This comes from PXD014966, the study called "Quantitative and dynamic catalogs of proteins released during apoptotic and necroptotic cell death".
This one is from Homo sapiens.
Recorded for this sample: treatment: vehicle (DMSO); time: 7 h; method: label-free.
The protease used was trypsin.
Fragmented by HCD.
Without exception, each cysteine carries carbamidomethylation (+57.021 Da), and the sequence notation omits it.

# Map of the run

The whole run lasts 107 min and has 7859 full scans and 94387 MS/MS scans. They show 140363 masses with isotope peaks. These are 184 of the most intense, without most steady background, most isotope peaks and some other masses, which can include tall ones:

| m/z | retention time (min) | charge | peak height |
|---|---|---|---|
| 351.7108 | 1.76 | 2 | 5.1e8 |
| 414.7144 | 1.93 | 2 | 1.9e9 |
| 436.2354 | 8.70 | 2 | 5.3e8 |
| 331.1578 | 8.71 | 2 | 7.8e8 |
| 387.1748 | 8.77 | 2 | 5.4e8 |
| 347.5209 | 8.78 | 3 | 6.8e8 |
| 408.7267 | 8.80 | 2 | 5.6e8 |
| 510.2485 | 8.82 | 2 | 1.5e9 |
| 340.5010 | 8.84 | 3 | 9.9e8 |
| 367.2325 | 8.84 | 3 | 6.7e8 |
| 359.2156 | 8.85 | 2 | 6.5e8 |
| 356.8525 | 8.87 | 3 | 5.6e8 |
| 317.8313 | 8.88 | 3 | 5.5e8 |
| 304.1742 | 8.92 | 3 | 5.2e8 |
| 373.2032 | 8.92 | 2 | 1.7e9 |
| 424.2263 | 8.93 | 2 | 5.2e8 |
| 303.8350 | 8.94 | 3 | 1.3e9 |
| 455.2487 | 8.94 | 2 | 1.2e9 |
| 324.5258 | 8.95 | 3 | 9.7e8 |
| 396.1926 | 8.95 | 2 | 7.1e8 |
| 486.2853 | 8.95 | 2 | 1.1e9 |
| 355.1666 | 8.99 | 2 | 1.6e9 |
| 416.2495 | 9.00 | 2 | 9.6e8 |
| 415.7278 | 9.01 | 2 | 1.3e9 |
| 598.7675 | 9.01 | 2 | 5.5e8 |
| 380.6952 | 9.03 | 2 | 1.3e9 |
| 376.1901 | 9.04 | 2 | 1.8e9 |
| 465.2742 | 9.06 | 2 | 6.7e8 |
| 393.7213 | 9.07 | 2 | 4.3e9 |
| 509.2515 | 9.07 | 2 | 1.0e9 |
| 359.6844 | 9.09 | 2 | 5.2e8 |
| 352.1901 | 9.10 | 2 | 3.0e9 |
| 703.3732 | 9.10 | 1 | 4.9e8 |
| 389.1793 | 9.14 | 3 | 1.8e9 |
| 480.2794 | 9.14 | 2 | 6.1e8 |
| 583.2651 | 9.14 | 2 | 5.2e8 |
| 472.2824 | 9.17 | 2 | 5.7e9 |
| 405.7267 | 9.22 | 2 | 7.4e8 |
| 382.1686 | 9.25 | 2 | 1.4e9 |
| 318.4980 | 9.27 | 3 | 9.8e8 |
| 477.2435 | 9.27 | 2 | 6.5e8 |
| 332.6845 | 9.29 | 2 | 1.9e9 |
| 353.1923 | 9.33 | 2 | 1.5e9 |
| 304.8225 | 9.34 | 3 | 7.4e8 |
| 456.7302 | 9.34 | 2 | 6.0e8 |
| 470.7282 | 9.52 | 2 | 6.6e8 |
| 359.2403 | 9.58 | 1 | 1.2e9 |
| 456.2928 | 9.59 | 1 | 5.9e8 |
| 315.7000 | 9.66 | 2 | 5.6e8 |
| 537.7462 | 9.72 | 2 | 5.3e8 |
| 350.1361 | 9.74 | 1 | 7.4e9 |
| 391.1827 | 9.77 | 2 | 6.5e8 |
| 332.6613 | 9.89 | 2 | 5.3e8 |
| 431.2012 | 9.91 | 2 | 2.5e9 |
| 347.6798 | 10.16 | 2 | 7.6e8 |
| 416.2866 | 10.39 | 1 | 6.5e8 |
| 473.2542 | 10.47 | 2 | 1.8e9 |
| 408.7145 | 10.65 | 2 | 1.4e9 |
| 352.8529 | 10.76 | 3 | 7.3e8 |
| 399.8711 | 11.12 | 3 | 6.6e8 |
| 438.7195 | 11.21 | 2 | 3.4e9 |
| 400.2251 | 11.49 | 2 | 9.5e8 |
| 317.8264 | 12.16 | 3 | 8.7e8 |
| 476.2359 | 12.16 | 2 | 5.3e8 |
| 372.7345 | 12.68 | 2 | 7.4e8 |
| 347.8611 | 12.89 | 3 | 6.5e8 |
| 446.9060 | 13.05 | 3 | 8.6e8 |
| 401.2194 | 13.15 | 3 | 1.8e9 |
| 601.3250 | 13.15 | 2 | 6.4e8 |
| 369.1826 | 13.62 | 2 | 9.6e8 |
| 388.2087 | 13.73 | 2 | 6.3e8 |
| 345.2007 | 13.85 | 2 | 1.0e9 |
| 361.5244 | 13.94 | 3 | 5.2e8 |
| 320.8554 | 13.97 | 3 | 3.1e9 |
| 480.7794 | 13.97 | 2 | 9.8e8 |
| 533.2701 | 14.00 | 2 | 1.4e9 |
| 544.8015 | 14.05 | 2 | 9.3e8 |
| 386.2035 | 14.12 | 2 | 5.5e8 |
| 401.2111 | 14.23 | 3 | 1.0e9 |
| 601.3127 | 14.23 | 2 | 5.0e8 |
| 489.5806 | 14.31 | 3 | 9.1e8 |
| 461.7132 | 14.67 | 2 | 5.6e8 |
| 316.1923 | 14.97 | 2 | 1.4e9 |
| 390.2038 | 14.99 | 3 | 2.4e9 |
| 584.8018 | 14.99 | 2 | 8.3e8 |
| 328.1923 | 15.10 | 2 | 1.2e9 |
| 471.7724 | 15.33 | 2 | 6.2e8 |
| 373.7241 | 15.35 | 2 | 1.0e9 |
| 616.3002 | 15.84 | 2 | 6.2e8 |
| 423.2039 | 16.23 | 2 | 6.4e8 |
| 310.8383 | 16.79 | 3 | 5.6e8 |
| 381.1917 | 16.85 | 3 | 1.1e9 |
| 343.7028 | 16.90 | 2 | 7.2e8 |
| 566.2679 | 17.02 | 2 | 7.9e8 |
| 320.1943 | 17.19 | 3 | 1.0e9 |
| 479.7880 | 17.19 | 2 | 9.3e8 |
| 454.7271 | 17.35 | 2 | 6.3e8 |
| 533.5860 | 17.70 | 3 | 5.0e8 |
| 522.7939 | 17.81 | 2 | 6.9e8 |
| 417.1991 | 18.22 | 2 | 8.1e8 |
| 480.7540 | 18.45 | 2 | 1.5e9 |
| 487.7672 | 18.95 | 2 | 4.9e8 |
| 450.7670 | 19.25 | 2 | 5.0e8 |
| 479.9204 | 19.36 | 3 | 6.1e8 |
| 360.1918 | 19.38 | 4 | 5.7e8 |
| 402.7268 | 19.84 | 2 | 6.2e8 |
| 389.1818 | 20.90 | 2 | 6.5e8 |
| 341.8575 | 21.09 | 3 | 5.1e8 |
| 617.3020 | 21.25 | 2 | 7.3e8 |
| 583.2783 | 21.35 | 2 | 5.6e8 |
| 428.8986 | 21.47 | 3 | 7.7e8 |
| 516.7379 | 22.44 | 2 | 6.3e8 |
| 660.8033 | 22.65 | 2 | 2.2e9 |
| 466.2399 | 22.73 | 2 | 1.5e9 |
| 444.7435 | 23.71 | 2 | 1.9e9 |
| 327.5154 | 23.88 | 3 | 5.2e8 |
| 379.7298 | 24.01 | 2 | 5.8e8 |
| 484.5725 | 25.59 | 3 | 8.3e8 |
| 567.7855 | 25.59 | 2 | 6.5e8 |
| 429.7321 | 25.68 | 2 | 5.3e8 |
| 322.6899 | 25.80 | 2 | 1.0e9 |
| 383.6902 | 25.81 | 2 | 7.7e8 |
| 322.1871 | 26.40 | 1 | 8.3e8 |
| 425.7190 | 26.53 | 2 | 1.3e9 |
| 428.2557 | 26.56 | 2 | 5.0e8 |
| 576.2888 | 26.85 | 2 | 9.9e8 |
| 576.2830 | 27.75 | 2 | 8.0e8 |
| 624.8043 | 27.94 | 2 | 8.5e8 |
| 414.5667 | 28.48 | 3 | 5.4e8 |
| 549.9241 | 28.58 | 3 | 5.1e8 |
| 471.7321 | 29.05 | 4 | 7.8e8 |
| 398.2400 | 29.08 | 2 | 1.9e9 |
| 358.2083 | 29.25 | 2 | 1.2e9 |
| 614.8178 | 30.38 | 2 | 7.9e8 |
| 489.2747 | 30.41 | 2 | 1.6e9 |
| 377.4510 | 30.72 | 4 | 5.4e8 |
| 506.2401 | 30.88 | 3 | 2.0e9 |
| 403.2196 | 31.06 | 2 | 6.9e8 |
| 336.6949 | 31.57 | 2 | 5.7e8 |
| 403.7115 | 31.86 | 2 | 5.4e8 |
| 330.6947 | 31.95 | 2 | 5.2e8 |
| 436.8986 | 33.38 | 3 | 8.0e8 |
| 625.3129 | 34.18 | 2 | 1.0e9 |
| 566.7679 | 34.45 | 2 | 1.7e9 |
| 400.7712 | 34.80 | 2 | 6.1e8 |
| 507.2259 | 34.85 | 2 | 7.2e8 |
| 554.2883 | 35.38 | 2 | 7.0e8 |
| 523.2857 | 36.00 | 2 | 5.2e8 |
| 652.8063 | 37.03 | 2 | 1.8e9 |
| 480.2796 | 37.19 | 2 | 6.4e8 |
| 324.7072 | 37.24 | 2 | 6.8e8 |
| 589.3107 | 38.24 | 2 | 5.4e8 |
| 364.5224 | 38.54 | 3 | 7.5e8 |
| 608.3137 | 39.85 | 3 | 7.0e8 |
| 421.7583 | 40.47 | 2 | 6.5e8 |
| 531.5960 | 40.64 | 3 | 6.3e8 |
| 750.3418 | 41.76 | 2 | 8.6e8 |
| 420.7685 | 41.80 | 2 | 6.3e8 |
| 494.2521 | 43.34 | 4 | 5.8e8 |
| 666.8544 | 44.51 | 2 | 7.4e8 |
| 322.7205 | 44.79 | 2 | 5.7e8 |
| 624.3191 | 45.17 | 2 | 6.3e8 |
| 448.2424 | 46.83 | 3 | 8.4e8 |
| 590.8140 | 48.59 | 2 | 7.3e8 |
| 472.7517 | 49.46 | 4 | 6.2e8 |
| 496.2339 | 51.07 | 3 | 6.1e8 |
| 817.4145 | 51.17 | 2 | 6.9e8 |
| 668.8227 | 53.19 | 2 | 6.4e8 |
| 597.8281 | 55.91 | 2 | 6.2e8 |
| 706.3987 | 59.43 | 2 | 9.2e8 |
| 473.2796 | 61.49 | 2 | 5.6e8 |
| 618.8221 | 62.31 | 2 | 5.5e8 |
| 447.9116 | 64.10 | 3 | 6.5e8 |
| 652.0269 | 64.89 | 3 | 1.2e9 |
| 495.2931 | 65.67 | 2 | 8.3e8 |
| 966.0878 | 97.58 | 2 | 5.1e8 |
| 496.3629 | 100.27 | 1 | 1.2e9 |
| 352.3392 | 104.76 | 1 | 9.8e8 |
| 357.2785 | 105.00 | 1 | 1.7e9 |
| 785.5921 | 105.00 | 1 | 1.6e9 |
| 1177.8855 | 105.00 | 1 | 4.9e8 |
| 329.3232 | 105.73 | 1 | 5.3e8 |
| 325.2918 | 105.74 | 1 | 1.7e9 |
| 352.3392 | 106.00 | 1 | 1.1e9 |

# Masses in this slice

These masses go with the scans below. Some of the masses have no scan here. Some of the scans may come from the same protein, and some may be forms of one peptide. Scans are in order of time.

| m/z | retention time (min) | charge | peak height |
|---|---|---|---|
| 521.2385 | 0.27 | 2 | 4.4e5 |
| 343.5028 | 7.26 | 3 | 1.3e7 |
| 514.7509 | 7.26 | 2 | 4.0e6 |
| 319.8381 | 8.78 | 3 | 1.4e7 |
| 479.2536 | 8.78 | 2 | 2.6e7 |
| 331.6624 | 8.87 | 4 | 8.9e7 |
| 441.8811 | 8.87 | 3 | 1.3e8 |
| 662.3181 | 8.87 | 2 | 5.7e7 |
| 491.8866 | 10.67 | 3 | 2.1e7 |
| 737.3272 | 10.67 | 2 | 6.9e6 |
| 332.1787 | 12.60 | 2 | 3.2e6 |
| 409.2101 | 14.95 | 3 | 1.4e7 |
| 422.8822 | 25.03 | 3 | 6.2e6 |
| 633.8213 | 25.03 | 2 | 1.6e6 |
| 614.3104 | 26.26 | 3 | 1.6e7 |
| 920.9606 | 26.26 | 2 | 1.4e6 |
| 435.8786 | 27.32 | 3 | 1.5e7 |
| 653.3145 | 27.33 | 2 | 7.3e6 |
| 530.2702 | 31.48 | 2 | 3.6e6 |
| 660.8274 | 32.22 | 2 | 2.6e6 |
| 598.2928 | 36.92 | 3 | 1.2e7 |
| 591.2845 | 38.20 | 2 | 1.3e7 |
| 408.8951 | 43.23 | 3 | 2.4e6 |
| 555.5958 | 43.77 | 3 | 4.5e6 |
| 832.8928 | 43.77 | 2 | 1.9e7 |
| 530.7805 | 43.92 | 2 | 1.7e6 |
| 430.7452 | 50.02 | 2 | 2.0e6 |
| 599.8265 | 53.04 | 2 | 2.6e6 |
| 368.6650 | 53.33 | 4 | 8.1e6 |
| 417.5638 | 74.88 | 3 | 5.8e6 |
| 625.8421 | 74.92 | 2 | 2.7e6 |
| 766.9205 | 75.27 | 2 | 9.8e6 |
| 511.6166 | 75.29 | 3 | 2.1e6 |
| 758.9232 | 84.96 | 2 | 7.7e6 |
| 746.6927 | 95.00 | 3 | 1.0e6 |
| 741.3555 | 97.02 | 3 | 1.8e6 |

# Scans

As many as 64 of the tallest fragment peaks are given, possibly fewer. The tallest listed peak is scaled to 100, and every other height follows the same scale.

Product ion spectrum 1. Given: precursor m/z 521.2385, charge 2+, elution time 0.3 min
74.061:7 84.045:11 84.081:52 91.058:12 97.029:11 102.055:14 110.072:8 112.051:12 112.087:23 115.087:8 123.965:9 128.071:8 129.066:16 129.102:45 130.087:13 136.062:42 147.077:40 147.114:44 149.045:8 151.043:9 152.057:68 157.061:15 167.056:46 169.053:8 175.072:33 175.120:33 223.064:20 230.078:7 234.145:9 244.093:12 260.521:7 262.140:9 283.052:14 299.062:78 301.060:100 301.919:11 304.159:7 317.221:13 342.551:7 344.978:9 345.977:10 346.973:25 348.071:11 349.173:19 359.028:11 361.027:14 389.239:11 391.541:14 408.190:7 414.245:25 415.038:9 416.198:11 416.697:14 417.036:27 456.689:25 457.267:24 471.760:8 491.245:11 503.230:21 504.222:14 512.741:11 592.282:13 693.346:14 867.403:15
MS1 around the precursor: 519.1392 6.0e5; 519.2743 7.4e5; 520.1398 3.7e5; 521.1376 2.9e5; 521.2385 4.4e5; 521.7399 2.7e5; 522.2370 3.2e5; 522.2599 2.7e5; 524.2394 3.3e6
Labelled peaks: y1 +K 147.114 | y4 +TNE 491.245 | y5 +T 592.282 | y6 +T 693.346 | y8 +SS 867.403 | b2 +SS 175.072 | y1-18 129.102 | y1-17 130.087 | b2-18 157.061 | b3-18 244.093 | a2 147.077 | immonium T 74.061 | immonium E-18 84.045 | immonium K-17 84.081 | immonium E 102.055
Best match: SSSSTTTNEK
How sure: confident, 99%
Protein: AT-rich interactive domain-containing protein 1A (ARID1A, O14497)

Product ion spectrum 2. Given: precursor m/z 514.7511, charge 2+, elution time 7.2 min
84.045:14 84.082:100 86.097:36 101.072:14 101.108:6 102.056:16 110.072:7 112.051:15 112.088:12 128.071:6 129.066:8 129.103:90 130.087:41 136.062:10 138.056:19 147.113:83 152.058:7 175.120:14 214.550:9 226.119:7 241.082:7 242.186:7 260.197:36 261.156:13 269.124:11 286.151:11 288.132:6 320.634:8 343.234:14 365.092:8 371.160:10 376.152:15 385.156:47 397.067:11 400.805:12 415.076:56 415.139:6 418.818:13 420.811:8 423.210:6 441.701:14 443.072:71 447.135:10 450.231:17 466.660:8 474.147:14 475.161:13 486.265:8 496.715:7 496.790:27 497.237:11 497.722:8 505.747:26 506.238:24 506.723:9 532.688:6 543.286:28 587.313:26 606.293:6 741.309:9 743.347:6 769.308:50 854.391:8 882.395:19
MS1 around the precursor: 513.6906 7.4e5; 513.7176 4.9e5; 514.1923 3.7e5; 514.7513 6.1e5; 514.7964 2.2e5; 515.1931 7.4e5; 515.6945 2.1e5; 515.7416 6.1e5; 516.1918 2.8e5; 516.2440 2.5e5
Labelled peaks: y1 +K 147.113 | y2 +L 260.197 | y5 +CGE 606.293 | y6 +H 743.347 | y7^2 +R 450.231 | b2 +ER 286.151 | b3 +H 423.210 | b5^2 +CG 320.634 | b6 +E 769.308 | b6^2 385.156 | b7 +L 882.395 | b7^2 441.701 | y1-18 129.103 | y1-17 130.087 | y2-18 242.186 | b2-17 269.124 | b6-18^2 376.152 | a1 102.056 | a6 741.309 | a7 854.391 | p-18^2 505.747 | p-17^2 506.238 | immonium E-18 84.045 | immonium K-17 84.082 | immonium L/I 86.097 | immonium K 101.108 | immonium H 110.072 | immonium R-17 112.088
Best match: ERHCGELK
How sure: confident, 99%
Protein: Tumor protein D54 (TPD52L2, O43399)

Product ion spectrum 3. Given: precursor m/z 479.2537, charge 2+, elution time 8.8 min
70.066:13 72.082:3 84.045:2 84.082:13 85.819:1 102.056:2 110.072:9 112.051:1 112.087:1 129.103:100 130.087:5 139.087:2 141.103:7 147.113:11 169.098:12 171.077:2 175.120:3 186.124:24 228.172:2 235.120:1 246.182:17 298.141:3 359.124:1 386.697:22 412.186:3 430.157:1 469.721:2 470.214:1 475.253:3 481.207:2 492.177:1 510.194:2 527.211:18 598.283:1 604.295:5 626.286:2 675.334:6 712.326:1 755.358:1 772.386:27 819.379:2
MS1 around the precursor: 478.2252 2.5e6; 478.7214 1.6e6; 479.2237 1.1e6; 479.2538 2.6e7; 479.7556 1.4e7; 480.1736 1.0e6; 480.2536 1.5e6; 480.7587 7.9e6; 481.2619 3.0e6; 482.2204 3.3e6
Labelled peaks: y1 +K 147.113 | y2 +V 246.182 | y4 +ND 475.253 | y5 +E 604.295 | y6 +A 675.334 | y7 +P 772.386 | y7^2 386.697 | b2 +GK 186.124 | b7 712.326 | y1-18 129.103 | y1-17 130.087 | y2-18 228.172 | y7-17 755.358 | b2-17 169.098 | internal-PAE 298.141 | internal-END 359.124 | internal-PAEN 412.186 | internal-AEND 430.157 | internal-PAEND 527.211 | immonium P 70.066 | immonium V 72.082 | immonium E-18 84.045 | immonium K-17 84.082 | immonium E 102.056
Best match: GKPAENDVK
How sure: confident, 99%
Protein: Ubiquitin-like domain-containing CTD phosphatase 1 (UBLCP1, Q8WVY7)

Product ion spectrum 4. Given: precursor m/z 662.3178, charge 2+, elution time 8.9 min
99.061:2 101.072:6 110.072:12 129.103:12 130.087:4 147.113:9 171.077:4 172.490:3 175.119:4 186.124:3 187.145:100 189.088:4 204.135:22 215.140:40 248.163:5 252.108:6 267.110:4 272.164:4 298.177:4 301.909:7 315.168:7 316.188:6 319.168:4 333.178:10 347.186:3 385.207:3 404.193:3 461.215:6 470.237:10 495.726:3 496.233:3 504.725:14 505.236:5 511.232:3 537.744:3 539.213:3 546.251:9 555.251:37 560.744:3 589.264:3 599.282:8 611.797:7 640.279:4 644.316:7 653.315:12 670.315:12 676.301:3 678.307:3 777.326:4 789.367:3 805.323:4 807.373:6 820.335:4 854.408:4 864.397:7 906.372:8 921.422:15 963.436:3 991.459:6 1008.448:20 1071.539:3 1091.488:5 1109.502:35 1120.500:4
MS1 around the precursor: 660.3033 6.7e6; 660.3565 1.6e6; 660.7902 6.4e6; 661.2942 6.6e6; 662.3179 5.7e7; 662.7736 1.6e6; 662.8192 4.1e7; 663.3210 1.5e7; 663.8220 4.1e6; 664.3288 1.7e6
Labelled peaks: y1 +K 147.113 | y2 +G 204.135 | y3 +E 333.178 | y4 +H 470.237 | y5 +E 599.282 | y6 +A 670.315 | y7 +H 807.373 | y7^2 404.193 | y8 +G 864.397 | y9 +G 921.422 | y9^2 461.215 | y10 +S 1008.448 | y10^2 504.725 | y11 +T 1109.502 | y11^2 555.251 | y12^2 +L 611.797 | b2 +TL 215.140 | b3 +T 316.188 | b9 854.408 | b10 +H 991.459 | b10^2 496.233 | b11 +E 1120.500 | b12^2 +G 589.264 | y1-18 129.103 | y1-17 130.087 | y2-18 186.124 | y3-18 315.168 | y7-18 789.367 | y10-18^2 495.726 | y11-18 1091.488 | y11-18^2 546.251 | b3-18 298.177 | b4-18 385.207 | a2 187.145 | p-18^2 653.315 | internal-TS-18 171.077 | internal-TS 189.088 | internal-GGH 252.108 | internal-EH 267.110 | immonium H 110.072
Best match: TLTSGGHAEHEGK
How sure: confident, 99%
Protein: Cysteine-rich protein 1 (CRIP1, P50238)

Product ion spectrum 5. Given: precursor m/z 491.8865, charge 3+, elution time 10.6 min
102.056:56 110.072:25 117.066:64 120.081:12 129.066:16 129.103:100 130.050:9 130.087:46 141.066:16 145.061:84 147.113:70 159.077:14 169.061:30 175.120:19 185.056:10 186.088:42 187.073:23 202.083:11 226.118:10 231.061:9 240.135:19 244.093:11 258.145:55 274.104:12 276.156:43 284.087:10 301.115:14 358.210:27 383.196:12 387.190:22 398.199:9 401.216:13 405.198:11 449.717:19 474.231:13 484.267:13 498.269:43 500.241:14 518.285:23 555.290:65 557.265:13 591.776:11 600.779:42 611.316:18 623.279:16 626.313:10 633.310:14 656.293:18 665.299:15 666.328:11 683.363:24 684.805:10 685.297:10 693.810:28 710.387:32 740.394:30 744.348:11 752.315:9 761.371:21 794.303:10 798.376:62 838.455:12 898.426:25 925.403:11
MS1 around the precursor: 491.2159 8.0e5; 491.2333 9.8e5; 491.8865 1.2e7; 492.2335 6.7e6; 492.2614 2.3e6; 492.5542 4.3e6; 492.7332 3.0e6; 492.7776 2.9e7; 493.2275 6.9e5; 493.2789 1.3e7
Labelled peaks: y1 +K 147.113 | y2 +E 276.156 | y3 +E 405.198 | y4 +I 518.285 | y5 +D 633.310 | y6 +Q 761.371 | y7 +H 898.426 | y7^2 449.717 | y8^2 +T 500.241 | y9^2 +N 557.265 | y10^2 +S 600.779 | y11^2 +E 665.299 | y12^2 +G 693.810 | b2 +SG 145.061 | b3 +E 274.104 | y1-18 129.103 | y1-17 130.087 | y2-18 258.145 | y3-18 387.190 | y6-17 744.348 | y10-18^2 591.776 | y11-18^2 656.293 | y12-18^2 684.805 | y12-17^2 685.297 | a2 117.066 | internal-GE-28 159.077 | internal-GE-18 169.061 | internal-GE 187.073 | internal-SN 202.083 | internal-QD 244.093 | immonium E 102.056 | immonium H 110.072
Best match: SGESNTHQDIEEK
How sure: confident, 99%
Protein: ATP-dependent clpX-like chaperone, mitochondrial (CLPX, O76031)

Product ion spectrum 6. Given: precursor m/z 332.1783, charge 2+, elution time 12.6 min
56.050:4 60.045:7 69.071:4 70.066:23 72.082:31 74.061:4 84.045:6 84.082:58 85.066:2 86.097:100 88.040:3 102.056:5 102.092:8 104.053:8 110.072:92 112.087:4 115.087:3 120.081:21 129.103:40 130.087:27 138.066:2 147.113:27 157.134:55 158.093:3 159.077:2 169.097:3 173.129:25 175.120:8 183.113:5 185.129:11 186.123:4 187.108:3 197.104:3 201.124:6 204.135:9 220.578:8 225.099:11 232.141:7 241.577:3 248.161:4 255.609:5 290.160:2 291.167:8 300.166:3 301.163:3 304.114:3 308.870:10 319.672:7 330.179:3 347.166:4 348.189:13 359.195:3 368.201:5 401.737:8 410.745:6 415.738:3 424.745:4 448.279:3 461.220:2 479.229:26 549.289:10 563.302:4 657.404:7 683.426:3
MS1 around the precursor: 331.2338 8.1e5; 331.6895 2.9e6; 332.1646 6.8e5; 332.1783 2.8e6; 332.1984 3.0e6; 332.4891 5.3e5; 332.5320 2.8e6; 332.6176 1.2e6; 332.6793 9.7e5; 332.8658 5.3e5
Labelled peaks: y1 +K 147.113 | y2 +G 204.135 | y3 +S 291.167 | y4 +G 348.189 | y5 +M 479.229 | b2 +AI 185.129 | y1-18 129.103 | y1-17 130.087 | y2-18 186.123 | y2-17 187.108 | y4-18 330.179 | y5-18 461.220 | a2 157.134 | immonium S 60.045 | immonium K-17 84.082 | immonium L/I 86.097 | immonium M 104.053
Best match: AIMGSGK
How sure: confident, 99%
Protein: Spermine synthase (SMS, P52788)

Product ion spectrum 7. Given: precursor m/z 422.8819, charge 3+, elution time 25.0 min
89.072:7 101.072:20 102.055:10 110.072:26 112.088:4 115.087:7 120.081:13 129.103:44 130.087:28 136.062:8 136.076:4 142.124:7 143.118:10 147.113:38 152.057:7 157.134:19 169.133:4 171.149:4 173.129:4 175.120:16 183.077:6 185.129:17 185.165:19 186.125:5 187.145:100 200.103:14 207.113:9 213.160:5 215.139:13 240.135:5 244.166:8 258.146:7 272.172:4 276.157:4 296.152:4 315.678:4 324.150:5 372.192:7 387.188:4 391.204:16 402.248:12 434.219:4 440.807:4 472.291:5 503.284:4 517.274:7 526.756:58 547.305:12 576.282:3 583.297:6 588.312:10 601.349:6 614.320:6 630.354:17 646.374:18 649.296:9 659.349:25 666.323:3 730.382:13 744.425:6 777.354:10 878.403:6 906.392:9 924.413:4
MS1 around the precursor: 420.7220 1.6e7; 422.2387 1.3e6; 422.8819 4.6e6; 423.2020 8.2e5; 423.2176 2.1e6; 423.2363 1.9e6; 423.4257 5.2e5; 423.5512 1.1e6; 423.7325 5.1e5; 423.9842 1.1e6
Labelled peaks: y1 +K 147.113 | y2 +E 276.157 | y8^2 526.756 | y9^2 +I 583.297 | b2 +TI 215.139 | y1-18 129.103 | y1-17 130.087 | y2-18 258.146 | y3-17 387.188 | b5-17 588.312 | a2 187.145 | immonium Q 101.072 | immonium E 102.055 | immonium R-17 112.088 | immonium F 120.081
Best match: TISFREEQEK
How sure: probable, 90%
Protein: Protein RRP5 homolog (PDCD11, Q14690)

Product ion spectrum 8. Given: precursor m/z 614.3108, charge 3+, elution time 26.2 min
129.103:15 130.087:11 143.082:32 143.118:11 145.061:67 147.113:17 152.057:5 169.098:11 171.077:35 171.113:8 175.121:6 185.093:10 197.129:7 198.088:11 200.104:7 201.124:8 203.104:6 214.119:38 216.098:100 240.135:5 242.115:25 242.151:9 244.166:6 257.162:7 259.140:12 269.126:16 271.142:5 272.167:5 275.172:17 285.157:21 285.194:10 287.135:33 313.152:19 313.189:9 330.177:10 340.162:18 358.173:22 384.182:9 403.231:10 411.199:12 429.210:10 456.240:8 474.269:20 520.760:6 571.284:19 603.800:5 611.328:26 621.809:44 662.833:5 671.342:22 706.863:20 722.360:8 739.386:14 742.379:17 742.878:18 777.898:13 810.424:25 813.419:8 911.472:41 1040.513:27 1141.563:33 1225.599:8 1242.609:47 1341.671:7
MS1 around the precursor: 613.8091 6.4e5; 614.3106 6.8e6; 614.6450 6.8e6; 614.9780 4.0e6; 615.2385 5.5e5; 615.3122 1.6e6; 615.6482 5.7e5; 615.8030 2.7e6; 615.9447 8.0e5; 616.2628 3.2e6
Labelled peaks: y1 +K 147.113 | y3 +GA 275.172 | y4 +Q 403.231 | y5 +A 474.269 | y6 +H 611.328 | y7 +Q 739.386 | y8 +A 810.424 | y9 +T 911.472 | y9^2 456.240 | y10 +E 1040.513 | y10^2 520.760 | y11 +T 1141.563 | y11^2 571.284 | y12 +T 1242.609 | y12^2 621.809 | y13 +V 1341.671 | y13^2 671.342 | y14^2 +A 706.863 | y15^2 +A 742.379 | y16^2 +A 777.898 | y17^2 +A 813.419 | b2 +SG 145.061 | b3 +A 216.098 | b4 +A 287.135 | b5 +A 358.173 | b6 +A 429.210 | y1-18 129.103 | y1-17 130.087 | y2-17 201.124 | y3-18 257.162 | y7-17 722.360 | y13-17^2 662.833 | b3-18 198.088 | b4-18 269.126 | b5-18 340.162 | b6-18 411.199 | a4 259.140 | a5 330.177 | internal-AA 143.082 | internal-AV-28 143.118 | internal-AV 171.113 | internal-TT-18 185.093 | internal-AQ 200.104 | internal-TT 203.104 | internal-AAA 214.119 | internal-AAV 242.151 | internal-GAAA 271.142 | internal-AAAA 285.157 | internal-AAAV 313.189 | y15^2 isotope 742.878
Best match: SGAAAAAVTTETAQHAQGAK
How sure: confident, 99%
Protein: Ferrochelatase, mitochondrial (FECH, P22830)

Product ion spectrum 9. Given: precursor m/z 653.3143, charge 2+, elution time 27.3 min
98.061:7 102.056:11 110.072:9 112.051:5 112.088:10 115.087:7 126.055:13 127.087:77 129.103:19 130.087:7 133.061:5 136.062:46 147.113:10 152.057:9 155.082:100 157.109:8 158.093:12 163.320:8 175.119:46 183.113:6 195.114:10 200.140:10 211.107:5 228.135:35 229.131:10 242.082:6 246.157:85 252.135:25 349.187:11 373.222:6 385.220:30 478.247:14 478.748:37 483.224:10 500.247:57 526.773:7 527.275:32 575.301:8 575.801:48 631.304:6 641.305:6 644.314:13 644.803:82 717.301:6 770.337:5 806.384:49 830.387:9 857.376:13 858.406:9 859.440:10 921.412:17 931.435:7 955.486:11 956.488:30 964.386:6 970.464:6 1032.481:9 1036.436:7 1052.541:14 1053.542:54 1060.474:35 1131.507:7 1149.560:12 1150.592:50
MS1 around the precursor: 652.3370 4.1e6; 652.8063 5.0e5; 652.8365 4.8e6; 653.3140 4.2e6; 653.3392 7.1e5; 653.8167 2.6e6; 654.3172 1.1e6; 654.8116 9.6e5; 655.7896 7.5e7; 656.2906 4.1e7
Labelled peaks: y1 +R 175.119 | y2 +A 246.157 | y7 806.384 | y8 +D 921.412 | y9 +D 1036.436 | b3 +RLD 385.220 | b4 +D 500.247 | b6 +CG 717.301 | b7 +L 830.387 | b8 +T 931.435 | b9 +E 1060.474 | b10 +A 1131.507 | y1-18 157.109 | y1-17 158.093 | y2-17 229.131 | b4-17 483.224 | a9 1032.481 | p-18^2 644.314 | p-17^2 644.803 | immonium E 102.056 | immonium R-17 112.088
Best match: RLDDCGLTEAR
How sure: confident, 99%
Protein: Ribonuclease inhibitor (RNH1, P13489)

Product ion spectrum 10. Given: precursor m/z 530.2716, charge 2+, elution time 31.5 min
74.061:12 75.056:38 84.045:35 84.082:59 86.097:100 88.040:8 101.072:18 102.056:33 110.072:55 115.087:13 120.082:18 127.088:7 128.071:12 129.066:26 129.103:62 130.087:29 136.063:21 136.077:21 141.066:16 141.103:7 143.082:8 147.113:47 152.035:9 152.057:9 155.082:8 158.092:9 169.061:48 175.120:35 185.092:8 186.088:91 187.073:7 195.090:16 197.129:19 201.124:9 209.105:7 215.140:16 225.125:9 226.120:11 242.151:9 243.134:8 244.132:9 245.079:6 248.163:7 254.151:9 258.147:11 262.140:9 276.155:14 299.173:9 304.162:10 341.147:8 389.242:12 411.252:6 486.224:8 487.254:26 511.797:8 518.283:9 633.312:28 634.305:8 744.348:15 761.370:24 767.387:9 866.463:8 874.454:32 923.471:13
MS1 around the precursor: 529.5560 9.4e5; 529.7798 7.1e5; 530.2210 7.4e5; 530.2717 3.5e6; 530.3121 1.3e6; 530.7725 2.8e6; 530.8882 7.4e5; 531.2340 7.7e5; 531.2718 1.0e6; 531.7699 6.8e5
Labelled peaks: y1 +K 147.113 | y2 +E 276.155 | y3 +L 389.242 | y4 +E 518.283 | y5 +D 633.312 | y6 +Q 761.370 | y7 +L 874.454 | b2 +GQ 186.088 | b3 +L 299.173 | y1-18 129.103 | y1-17 130.087 | y2-18 258.147 | y6-17 744.348 | b2-17 169.061 | a2 158.092 | internal-LQDE 486.224 | immonium E-18 84.045 | immonium K-17 84.082 | immonium L/I 86.097 | immonium D 88.040 | immonium Q 101.072 | immonium E 102.056
Best match: GQLQDELEK
How sure: confident, 99%
Protein: ELKS/Rab6-interacting/CAST family member 1 (ERC1, Q8IUD2)

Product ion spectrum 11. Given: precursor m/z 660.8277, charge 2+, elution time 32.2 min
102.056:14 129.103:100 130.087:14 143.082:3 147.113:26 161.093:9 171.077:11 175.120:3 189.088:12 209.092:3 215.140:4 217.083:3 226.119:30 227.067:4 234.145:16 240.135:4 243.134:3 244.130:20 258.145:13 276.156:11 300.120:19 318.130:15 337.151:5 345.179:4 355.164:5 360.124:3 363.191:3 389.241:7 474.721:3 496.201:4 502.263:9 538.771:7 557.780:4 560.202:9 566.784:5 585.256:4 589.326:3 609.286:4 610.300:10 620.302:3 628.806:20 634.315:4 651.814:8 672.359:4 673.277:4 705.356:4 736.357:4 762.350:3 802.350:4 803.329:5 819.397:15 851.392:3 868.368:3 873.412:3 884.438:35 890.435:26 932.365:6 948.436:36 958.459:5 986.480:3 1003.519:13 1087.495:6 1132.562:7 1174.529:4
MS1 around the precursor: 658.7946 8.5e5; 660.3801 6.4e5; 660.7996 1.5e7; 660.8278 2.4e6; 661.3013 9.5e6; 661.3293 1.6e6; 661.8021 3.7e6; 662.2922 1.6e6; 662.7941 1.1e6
Labelled peaks: y1 +K 147.113 | y2 +E 276.156 | y6 762.350 | y7 +K 890.435 | y8 +L 1003.519 | y8^2 502.263 | y9 +E 1132.562 | y9^2 566.784 | y10^2 +S 610.300 | b2 +TS 189.088 | b3 +E 318.130 | b10 1174.529 | y1-18 129.103 | y1-17 130.087 | y2-18 258.145 | y7-17 873.412 | y8-17 986.480 | y9-18^2 557.780 | b2-18 171.077 | b3-18 300.120 | a2 161.093 | p-18^2 651.814 | immonium E 102.056
Best match: TSELKGEWNEK
How sure: possible, 50%
Runners-up: TSEKLGEWNEK, unlikely, 25%
These differ by one swap of neighbours.

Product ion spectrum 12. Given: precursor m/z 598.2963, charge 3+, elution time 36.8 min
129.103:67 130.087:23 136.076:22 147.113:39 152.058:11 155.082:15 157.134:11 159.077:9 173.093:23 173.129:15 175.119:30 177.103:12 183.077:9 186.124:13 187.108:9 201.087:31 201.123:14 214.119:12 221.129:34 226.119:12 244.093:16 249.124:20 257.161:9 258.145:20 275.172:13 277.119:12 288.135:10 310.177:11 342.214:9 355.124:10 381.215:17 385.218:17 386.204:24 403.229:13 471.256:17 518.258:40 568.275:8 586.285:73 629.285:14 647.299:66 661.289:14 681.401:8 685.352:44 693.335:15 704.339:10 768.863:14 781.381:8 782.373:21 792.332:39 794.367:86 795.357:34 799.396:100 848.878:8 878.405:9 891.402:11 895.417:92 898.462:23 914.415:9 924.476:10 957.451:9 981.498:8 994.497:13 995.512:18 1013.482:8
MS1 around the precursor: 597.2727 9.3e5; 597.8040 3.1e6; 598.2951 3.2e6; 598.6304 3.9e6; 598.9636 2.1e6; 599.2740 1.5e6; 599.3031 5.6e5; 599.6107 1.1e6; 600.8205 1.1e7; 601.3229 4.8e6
Labelled peaks: y1 +K 147.113 | y2 +Q 275.172 | y3 +Q 403.229 | y4 +D 518.258 | y5 +E 647.299 | y6 +F 794.367 | y7 +T 895.417 | b4 342.214 | b5 +E 471.256 | b6 +D 586.285 | b7 +V 685.352 | b8 +N 799.396 | b9 +V 898.462 | y1-18 129.103 | y1-17 130.087 | y2-18 257.161 | y2-17 258.145 | y3-18 385.218 | y3-17 386.204 | y5-18 629.285 | b6-18 568.275 | b8-18 781.381 | b8-17 782.373 | b10-18 981.498 | internal-AE-28 173.093 | internal-VT-28 173.129 | internal-AE-18 183.077 | internal-VN-28 186.124 | internal-AE 201.087 | internal-VT 201.123 | internal-VN 214.119 | internal-TF-28 221.129 | internal-DQ 244.093 | internal-TF 249.124 | internal-FE 277.119
Best match: KAAAEDVNVTFEDQQK
How sure: confident, 99%
Protein: Prefoldin subunit 4 (PFDN4, Q9NQP4)

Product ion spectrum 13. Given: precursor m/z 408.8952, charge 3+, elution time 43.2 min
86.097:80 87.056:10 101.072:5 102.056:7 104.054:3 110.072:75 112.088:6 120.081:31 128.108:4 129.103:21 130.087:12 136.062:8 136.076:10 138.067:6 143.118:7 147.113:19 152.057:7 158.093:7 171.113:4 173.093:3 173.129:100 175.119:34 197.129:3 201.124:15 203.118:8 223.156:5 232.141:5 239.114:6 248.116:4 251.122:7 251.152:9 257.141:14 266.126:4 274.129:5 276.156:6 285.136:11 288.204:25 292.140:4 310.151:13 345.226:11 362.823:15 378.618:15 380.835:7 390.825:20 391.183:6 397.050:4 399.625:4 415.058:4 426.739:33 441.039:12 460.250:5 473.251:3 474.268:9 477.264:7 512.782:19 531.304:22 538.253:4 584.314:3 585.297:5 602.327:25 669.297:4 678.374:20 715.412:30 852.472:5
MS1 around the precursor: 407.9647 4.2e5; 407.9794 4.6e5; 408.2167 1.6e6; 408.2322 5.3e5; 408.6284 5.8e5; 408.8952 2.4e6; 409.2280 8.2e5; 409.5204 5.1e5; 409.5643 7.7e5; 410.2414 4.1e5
Labelled peaks: y1 +R 175.119 | y2 +G 232.141 | y3 +L 345.226 | y4 +E 474.268 | y5 +Q 602.327 | y6 +L 715.412 | y7 +H 852.472 | y7^2 426.739 | y8^2 +T 477.264 | y9^2 +A 512.782 | b2 +SL 201.124 | y1-17 158.093 | y5-18 584.314 | y5-17 585.297 | a2 173.129 | internal-LG-28 143.118 | internal-LG 171.113 | internal-AT 173.093 | internal-HL-28 223.156 | internal-TH 239.114 | internal-HL 251.152 | internal-ATH-18 292.140 | internal-ATH 310.151 | immonium L/I 86.097 | immonium Q 101.072 | immonium E 102.056 | immonium H 110.072 | immonium R-17 112.088
Best match: SLATHLQELGR
How sure: confident, 99%
Protein: Bargin (BARGIN, Q6ZT62) (or a close relative)

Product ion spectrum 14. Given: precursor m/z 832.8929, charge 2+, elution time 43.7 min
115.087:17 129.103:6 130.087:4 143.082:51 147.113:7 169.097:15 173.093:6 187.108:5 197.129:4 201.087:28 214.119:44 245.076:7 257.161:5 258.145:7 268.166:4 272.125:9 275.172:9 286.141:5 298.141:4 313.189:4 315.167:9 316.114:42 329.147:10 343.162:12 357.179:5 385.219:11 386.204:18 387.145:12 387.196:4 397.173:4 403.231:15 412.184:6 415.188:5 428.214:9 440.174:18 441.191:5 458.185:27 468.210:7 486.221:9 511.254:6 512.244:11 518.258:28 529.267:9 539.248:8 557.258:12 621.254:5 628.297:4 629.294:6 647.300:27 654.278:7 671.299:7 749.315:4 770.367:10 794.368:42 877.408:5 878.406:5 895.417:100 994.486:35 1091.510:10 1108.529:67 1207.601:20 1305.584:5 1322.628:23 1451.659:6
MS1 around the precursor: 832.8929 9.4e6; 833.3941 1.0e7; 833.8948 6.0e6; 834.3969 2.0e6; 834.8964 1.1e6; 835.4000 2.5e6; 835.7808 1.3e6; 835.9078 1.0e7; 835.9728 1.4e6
Compared with scan 12, this peptide measures about 128.10 Da lighter. The peaks in common include that scan's y1, y2, y3, y4, y5, y6 and y7. Shifted by that mass: scan 12's b4 to 214.119 (b3 here), b5 to 343.162 (b4 here), b6 to 458.185 (b5 here), b7 to 557.258 (b6 here), b8 to 671.299 (b7 here).
Labelled peaks: y1 +K 147.113 | y2 +Q 275.172 | y3 +Q 403.231 | y4 +D 518.258 | y5 +E 647.300 | y6 +F 794.368 | y7 +T 895.417 | y8 +V 994.486 | y9 +N 1108.529 | y10 +V 1207.601 | y11 +D 1322.628 | y12 +E 1451.659 | b2 +AA 143.082 | b3 +A 214.119 | b4 +E 343.162 | b5 +D 458.185 | b6 +V 557.258 | b7 +N 671.299 | b8 +V 770.367 | y1-18 129.103 | y1-17 130.087 | y2-18 257.161 | y2-17 258.145 | y3-18 385.219 | y3-17 386.204 | y5-18 629.294 | y7-18 877.408 | y9-17 1091.510 | b5-18 440.174 | b6-18 539.248 | b7-17 654.278 | a2 115.087 | a4 315.167 | internal-AE-28 173.093 | internal-AE 201.087 | internal-ED 245.076 | internal-AAE 272.125 | internal-VNV 313.189 | internal-AED 316.114 | internal-DVN 329.147 | internal-DVNV 428.214 | y7-18 isotope 878.406
Best match: AAAEDVNVTFEDQQK
How sure: confident, 99%
Protein: Prefoldin subunit 4 (PFDN4, Q9NQP4)

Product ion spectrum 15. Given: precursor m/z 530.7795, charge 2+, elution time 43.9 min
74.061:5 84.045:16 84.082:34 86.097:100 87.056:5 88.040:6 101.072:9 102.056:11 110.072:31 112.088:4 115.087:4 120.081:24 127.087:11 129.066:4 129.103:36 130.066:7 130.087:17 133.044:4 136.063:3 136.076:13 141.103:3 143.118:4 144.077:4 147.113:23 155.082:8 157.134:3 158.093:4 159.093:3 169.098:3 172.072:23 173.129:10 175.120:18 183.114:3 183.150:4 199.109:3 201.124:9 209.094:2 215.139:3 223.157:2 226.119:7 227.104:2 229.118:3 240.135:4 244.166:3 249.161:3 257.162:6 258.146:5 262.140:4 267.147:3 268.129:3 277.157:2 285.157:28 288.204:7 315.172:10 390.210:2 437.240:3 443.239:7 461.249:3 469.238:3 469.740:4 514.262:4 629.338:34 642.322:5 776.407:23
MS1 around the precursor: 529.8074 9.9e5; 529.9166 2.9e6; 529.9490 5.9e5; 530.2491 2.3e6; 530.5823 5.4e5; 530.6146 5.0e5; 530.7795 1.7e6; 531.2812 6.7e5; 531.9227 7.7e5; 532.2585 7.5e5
Labelled peaks: y1 +R 175.120 | y4 +AGS 390.210 | y5 +A 461.249 | y7 +PA 629.338 | y7^2 315.172 | y8 +F 776.407 | b2 +NG 172.072 | b3 +I 285.157 | y1-17 158.093 | y5-18 443.239 | b3-18 267.147 | b3-17 268.129 | a1 87.056 | a2 144.077 | a3 257.162 | internal-AG-28 101.072 | internal-AG 129.066 | internal-PA-28 141.103 | internal-PA 169.098 | internal-PAA 240.135 | immonium L/I 86.097 | immonium R-17 112.088 | immonium F 120.081
Best match: NGIFPAAAGSR
How sure: likely, 75%
Protein: ADP-ribosylation factor-like protein 6-interacting protein 6 (ARL6IP6, Q8N6S5), if the peptide is right

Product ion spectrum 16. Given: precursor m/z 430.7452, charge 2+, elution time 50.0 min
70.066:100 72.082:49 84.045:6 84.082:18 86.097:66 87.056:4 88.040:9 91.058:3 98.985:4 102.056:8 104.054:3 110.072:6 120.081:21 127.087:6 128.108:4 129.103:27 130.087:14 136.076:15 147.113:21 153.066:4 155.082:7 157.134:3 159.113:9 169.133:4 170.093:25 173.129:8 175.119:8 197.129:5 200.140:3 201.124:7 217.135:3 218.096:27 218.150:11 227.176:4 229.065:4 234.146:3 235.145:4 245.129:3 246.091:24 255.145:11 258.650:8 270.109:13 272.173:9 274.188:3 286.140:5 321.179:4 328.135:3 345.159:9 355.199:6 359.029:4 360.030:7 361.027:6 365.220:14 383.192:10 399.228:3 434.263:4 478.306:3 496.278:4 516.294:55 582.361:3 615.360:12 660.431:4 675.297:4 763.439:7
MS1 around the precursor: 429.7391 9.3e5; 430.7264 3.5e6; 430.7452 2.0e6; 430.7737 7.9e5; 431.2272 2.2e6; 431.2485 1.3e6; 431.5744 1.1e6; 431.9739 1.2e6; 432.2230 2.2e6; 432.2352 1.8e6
Labelled peaks: y1 +K 147.113 | y2 +A 218.150 | y3 +F 365.220 | y4 +I 478.306 | y7 +GDL 763.439 | b2 +PG 155.082 | b3 +D 270.109 | b4 +L 383.192 | b5 +I 496.278 | y1-18 129.103 | y1-17 130.087 | y2-18 200.140 | y2-17 201.124 | a2 127.087 | a4 355.199 | internal-LI 227.176 | internal-GDL 286.140 | internal-GDLI 399.228 | immonium P 70.066 | immonium K-17 84.082 | immonium L/I 86.097 | immonium D 88.040 | immonium F 120.081
Best match: PGDLIFAK
How sure: confident, 99%
Protein: PC4 and SFRS1-interacting protein (PSIP1, O75475)

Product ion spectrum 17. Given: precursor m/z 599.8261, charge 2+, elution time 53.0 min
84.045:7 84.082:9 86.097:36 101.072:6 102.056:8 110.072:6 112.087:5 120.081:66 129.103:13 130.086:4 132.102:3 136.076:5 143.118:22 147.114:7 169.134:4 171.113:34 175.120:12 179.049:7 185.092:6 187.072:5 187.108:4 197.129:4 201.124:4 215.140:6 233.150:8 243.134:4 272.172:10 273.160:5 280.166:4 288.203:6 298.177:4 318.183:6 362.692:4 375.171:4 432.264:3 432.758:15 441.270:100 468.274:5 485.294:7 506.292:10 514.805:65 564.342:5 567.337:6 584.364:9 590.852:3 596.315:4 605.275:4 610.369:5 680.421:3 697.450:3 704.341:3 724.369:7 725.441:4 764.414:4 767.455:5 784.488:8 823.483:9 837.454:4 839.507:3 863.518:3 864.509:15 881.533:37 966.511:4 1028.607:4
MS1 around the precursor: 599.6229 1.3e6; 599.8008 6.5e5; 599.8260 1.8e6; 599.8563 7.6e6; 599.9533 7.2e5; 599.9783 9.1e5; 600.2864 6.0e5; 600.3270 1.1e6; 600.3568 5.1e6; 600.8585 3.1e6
Labelled peaks: none made
Best match: unidentified

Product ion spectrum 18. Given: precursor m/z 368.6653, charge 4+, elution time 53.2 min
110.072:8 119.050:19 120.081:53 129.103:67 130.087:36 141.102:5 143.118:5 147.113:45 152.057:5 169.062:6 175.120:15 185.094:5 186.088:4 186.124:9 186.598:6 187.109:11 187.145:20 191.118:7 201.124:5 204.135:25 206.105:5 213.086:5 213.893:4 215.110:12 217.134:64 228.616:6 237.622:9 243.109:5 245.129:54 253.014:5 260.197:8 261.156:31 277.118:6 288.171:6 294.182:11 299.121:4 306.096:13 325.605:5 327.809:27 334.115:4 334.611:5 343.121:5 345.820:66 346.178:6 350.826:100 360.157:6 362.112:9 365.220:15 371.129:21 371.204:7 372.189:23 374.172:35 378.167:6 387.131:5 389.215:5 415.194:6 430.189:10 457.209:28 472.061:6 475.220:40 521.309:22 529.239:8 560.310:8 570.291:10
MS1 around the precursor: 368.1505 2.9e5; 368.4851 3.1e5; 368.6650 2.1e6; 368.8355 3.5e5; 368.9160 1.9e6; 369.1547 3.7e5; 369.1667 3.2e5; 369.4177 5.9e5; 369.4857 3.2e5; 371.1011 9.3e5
Labelled peaks: none made
Best match: none found

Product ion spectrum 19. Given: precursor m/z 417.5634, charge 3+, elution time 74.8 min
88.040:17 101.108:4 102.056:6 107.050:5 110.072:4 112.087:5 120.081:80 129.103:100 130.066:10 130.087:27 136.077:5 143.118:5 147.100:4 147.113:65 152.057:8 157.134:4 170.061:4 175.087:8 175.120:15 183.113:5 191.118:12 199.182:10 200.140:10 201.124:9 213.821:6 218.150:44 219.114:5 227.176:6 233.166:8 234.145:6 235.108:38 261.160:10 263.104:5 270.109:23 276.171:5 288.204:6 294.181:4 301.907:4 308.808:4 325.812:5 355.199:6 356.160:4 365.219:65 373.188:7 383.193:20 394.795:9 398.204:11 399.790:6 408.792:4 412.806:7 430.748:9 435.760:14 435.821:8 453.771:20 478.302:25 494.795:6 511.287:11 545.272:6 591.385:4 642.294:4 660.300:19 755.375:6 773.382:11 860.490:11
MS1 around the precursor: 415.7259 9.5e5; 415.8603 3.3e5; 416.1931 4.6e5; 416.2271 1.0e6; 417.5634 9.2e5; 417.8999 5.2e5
Against scan 16, this peptide measures about 390.19 Da heavier. Shared peaks include that scan's y1, y2, y3 and y4. Moved by the same mass: scan 16's b2 to 545.272 (b5 here), b3 to 660.300 (b6 here), b4 to 773.382 (b7 here).
Labelled peaks: y1 +K 147.113 | y2 +A 218.150 | y3 +F 365.219 | y3^2 183.113 | y4 +I 478.302 | y5 +L 591.385 | y8 +PGD 860.490 | y8^2 430.748 | y9^2 +K 494.795 | b2 +DF 263.104 | b5 +KPG 545.272 | b6 +D 660.300 | b7 +L 773.382 | y1-18 129.103 | y1-17 130.087 | y2-18 200.140 | y2-17 201.124 | b3-18 373.188 | b6-18 642.294 | b7-18 755.375 | a1 88.040 | a2 235.108 | internal-FA-28 191.118 | internal-LI-28 199.182 | internal-FA 219.114 | internal-LI 227.176 | internal-IF-28 233.166 | internal-IF 261.160 | internal-PGD 270.109 | internal-FK 276.171 | internal-PGDL 383.193 | internal-KPGD 398.204 | immonium K 101.108 | immonium F 120.081
Best match: DFKPGDLIFAK
How sure: confident, 99%
Protein: PC4 and SFRS1-interacting protein (PSIP1, O75475)

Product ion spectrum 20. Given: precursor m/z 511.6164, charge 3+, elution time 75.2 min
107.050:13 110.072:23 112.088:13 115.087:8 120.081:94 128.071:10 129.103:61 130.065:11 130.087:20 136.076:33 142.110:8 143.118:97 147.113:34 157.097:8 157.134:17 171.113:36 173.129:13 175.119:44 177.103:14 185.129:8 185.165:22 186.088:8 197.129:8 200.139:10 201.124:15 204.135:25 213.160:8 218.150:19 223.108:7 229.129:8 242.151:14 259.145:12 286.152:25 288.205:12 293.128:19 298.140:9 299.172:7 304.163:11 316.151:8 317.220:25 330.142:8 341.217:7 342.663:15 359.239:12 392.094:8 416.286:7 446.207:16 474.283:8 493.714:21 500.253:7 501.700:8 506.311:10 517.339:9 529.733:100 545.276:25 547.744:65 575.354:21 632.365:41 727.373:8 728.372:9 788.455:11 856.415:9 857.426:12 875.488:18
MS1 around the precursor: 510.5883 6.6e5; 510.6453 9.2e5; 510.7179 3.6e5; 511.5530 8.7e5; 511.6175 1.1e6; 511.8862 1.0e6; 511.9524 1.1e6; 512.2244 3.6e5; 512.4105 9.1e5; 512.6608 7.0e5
Labelled peaks: y1 +K 147.113 | y2 +G 204.135 | y3 +L 317.220 | y4 +V 416.286 | y5 +T 517.339 | y6 +D 632.365 | y8 +GV 788.455 | y9 +S 875.488 | b2 +LG 171.113 | b3 +Q 299.172 | b4 +M[+15.9949] 446.207 | b5 +V 545.276 | y1-18 129.103 | y1-17 130.087 | b7-18 727.373 | b7-17 728.372 | a2 143.118 | internal-VDT-18 298.140 | internal-VDT 316.151
Best match: LGQM[+15.9949]VLSGVDTVLGK
How sure: confident, 99%
Protein: Perilipin-3 (PLIN3, O60664)

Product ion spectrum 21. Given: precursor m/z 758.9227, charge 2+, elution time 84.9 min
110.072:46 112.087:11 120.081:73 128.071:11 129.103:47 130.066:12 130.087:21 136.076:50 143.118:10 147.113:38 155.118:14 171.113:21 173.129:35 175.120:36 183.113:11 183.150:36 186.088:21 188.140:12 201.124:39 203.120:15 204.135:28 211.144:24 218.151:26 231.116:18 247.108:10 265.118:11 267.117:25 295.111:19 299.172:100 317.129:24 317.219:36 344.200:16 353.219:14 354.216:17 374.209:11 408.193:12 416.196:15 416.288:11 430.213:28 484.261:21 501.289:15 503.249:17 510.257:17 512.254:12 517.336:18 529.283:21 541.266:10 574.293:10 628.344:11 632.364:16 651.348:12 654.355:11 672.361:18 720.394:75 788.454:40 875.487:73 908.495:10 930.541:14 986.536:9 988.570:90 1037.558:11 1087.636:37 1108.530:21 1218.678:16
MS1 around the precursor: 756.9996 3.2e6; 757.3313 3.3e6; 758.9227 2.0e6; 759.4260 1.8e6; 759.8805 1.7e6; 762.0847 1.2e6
Relative to scan 20, this peptide measures about 16.00 Da lighter. Shared peaks include that scan's y1, y2, y3, y4, y5, y6, y8 and y9. Moved by the same mass: scan 20's b4 to 430.213, b5 to 529.283.
Labelled peaks: y1 +K 147.113 | y2 +G 204.135 | y3 +L 317.219 | y4 +V 416.288 | y5 +T 517.336 | y6 +D 632.364 | y8 +GV 788.454 | y9 +S 875.487 | y10 +L 988.570 | y11 +V 1087.636 | y12 +M 1218.678 | b2 +LG 171.113 | b3 +Q 299.172 | b4 +M 430.213 | b5 +V 529.283 | y1-18 129.103 | y1-17 130.087 | b5-17 512.254 | a2 143.118 | a5 501.289 | internal-GQM 317.129 | internal-MVL 344.200 | internal-GQMV 416.196
Best match: LGQMVLSGVDTVLGK
How sure: confident, 99%
Protein: Perilipin-3 (PLIN3, O60664)

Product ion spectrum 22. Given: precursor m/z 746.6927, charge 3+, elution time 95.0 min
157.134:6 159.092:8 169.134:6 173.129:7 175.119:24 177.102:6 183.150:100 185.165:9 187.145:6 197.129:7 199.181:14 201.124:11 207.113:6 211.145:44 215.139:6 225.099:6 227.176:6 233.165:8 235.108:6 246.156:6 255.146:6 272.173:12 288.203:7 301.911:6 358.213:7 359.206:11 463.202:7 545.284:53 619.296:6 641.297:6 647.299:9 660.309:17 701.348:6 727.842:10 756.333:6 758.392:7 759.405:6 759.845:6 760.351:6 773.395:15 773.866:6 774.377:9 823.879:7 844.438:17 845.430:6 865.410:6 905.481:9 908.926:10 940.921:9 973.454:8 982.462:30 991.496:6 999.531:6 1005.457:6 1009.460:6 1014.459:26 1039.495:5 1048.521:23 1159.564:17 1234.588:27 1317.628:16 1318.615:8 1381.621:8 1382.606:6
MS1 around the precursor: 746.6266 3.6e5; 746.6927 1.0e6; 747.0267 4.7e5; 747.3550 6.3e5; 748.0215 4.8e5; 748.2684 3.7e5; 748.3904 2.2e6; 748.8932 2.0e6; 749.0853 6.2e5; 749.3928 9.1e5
Labelled peaks: y1 +R 175.119 | y2 +P 272.173 | y3 +S 359.206 | y4 +W 545.284 | y5 +D 660.309 | y6 +L 773.395 | y7 +A 844.438 | y8 +F 991.496 | y9 +G 1048.521 | y11 +GE 1234.588 | y12 +M[+15.9949] 1381.621 | y13^2 +H 759.845 | y15^2 +AG 823.879 | y17^2 +SF 940.921 | y18^2 +F 1014.459 | b2 +PI 211.145 | b3 +F 358.213 | y2-17 255.146 | y10-18 1159.564 | y12-64 1317.628 | y13-64^2 727.842 | y17-64^2 908.926 | y18-64^2 982.462 | y18-18^2 1005.457 | a2 183.150 | internal-FS-28 207.113 | internal-FS 235.108 | immonium W 159.092 | y13^2 isotope 760.351
Best match: PIFSFAGHM[+15.9949]GEGFALDWSPR
How sure: probable, 90%
Protein: Glutamate-rich WD repeat-containing protein 1 (GRWD1, Q9BQ67)

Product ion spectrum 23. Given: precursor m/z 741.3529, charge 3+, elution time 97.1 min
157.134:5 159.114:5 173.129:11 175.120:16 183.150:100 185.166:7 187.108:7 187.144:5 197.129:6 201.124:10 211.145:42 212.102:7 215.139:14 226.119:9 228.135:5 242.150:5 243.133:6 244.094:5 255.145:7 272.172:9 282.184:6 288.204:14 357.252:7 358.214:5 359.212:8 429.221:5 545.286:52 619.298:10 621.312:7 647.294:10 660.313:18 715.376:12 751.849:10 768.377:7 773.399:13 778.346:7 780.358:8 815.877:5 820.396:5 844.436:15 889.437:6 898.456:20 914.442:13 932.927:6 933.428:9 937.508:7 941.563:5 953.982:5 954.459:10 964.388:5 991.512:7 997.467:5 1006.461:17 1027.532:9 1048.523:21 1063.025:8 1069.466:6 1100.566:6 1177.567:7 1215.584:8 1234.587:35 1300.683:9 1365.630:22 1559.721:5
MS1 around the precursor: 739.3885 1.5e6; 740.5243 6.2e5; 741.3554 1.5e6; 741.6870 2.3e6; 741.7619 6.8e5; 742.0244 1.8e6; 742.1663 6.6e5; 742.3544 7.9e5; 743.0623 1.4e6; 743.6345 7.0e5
Compared with scan 22, the neutral mass is about 16.02 Da lighter. The peaks in common include that scan's y2, y4, y5, y6, y7, y8, y9 and y11. Shifted by that mass, divided by the ion's charge: scan 22's y12 to 1365.630, y13^2 to 751.849, y15^2 to 815.877, y17^2 to 932.927, y18^2 to 1006.461.
Labelled peaks: y1 +R 175.120 | y2 +P 272.172 | y4 +WS 545.286 | y5 +D 660.313 | y6 +L 773.399 | y7 +A 844.436 | y8 +F 991.512 | y9 +G 1048.523 | y10 +E 1177.567 | y11 +G 1234.587 | y12 +M 1365.630 | y13^2 +H 751.849 | y14 +G 1559.721 | y14^2 780.358 | y15^2 +A 815.877 | y17^2 +SF 932.927 | y18^2 +F 1006.461 | b2 +PI 211.145 | b3 +F 358.214 | b8^2 429.221 | y2-17 255.145 | y18-18^2 997.467 | a2 183.150 | internal-GEG 244.094 | y17^2 isotope 933.428
Best match: PIFSFAGHMGEGFALDWSPR
How sure: confident, 99%
Protein: Glutamate-rich WD repeat-containing protein 1 (GRWD1, Q9BQ67)

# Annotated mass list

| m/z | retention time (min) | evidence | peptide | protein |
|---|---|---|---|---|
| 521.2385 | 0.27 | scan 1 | SSSSTTTNEK | ARID1A |
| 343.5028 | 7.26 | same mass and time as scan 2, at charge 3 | ERHCGELK | TPD52L2 |
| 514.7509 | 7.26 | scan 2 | ERHCGELK | TPD52L2 |
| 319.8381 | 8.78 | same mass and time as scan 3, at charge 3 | GKPAENDVK | UBLCP1 |
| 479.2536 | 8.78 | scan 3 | GKPAENDVK | UBLCP1 |
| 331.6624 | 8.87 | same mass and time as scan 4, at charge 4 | TLTSGGHAEHEGK | CRIP1 |
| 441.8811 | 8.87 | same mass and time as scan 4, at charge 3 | TLTSGGHAEHEGK | CRIP1 |
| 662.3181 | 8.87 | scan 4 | TLTSGGHAEHEGK | CRIP1 |
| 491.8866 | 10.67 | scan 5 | SGESNTHQDIEEK | CLPX |
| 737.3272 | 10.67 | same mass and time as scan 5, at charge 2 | SGESNTHQDIEEK | CLPX |
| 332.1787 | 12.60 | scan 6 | AIMGSGK | SMS |
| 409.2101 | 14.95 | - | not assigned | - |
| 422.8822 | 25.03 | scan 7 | TISFREEQEK | PDCD11 |
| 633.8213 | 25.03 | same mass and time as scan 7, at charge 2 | TISFREEQEK | PDCD11 |
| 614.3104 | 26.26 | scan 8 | SGAAAAAVTTETAQHAQGAK | FECH |
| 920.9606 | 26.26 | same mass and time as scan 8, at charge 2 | SGAAAAAVTTETAQHAQGAK | FECH |
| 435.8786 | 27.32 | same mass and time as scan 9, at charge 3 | RLDDCGLTEAR | RNH1 |
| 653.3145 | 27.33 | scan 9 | RLDDCGLTEAR | RNH1 |
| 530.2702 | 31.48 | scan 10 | GQLQDELEK | ERC1 |
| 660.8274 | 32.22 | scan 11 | TSELKGEWNEK (uncertain) | - |
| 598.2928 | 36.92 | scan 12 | KAAAEDVNVTFEDQQK | PFDN4 |
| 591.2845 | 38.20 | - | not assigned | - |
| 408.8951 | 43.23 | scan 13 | SLATHLQELGR | BARGIN (or a close relative) |
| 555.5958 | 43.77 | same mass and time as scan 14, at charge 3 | AAAEDVNVTFEDQQK | PFDN4 |
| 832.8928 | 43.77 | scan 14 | AAAEDVNVTFEDQQK | PFDN4 |
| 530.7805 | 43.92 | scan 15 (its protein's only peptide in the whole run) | NGIFPAAAGSR (uncertain) | ARL6IP6, if the peptide is right (rests on one peptide) |
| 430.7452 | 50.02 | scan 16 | PGDLIFAK | PSIP1 |
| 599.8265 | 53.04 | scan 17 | not assigned | - |
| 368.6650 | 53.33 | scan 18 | not assigned | - |
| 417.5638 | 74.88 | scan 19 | DFKPGDLIFAK | PSIP1 |
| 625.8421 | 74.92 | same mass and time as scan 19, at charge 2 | DFKPGDLIFAK | PSIP1 |
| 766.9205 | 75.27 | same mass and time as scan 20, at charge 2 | LGQM[+15.9949]VLSGVDTVLGK | PLIN3 |
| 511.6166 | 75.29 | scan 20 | LGQM[+15.9949]VLSGVDTVLGK | PLIN3 |
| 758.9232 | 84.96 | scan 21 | LGQMVLSGVDTVLGK | PLIN3 |
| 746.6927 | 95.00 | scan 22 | PIFSFAGHM[+15.9949]GEGFALDWSPR | GRWD1 |
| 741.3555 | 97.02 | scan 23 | PIFSFAGHMGEGFALDWSPR | GRWD1 |

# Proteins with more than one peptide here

- Scans 12 and 14: 2 peptides of Prefoldin subunit 4 (PFDN4, Q9NQP4). These scans cover residues 7-22 of its 134 residues.
- Scans 16 and 19: 2 peptides of PC4 and SFRS1-interacting protein (PSIP1, O75475). These scans cover residues 4-14 of its 530 residues.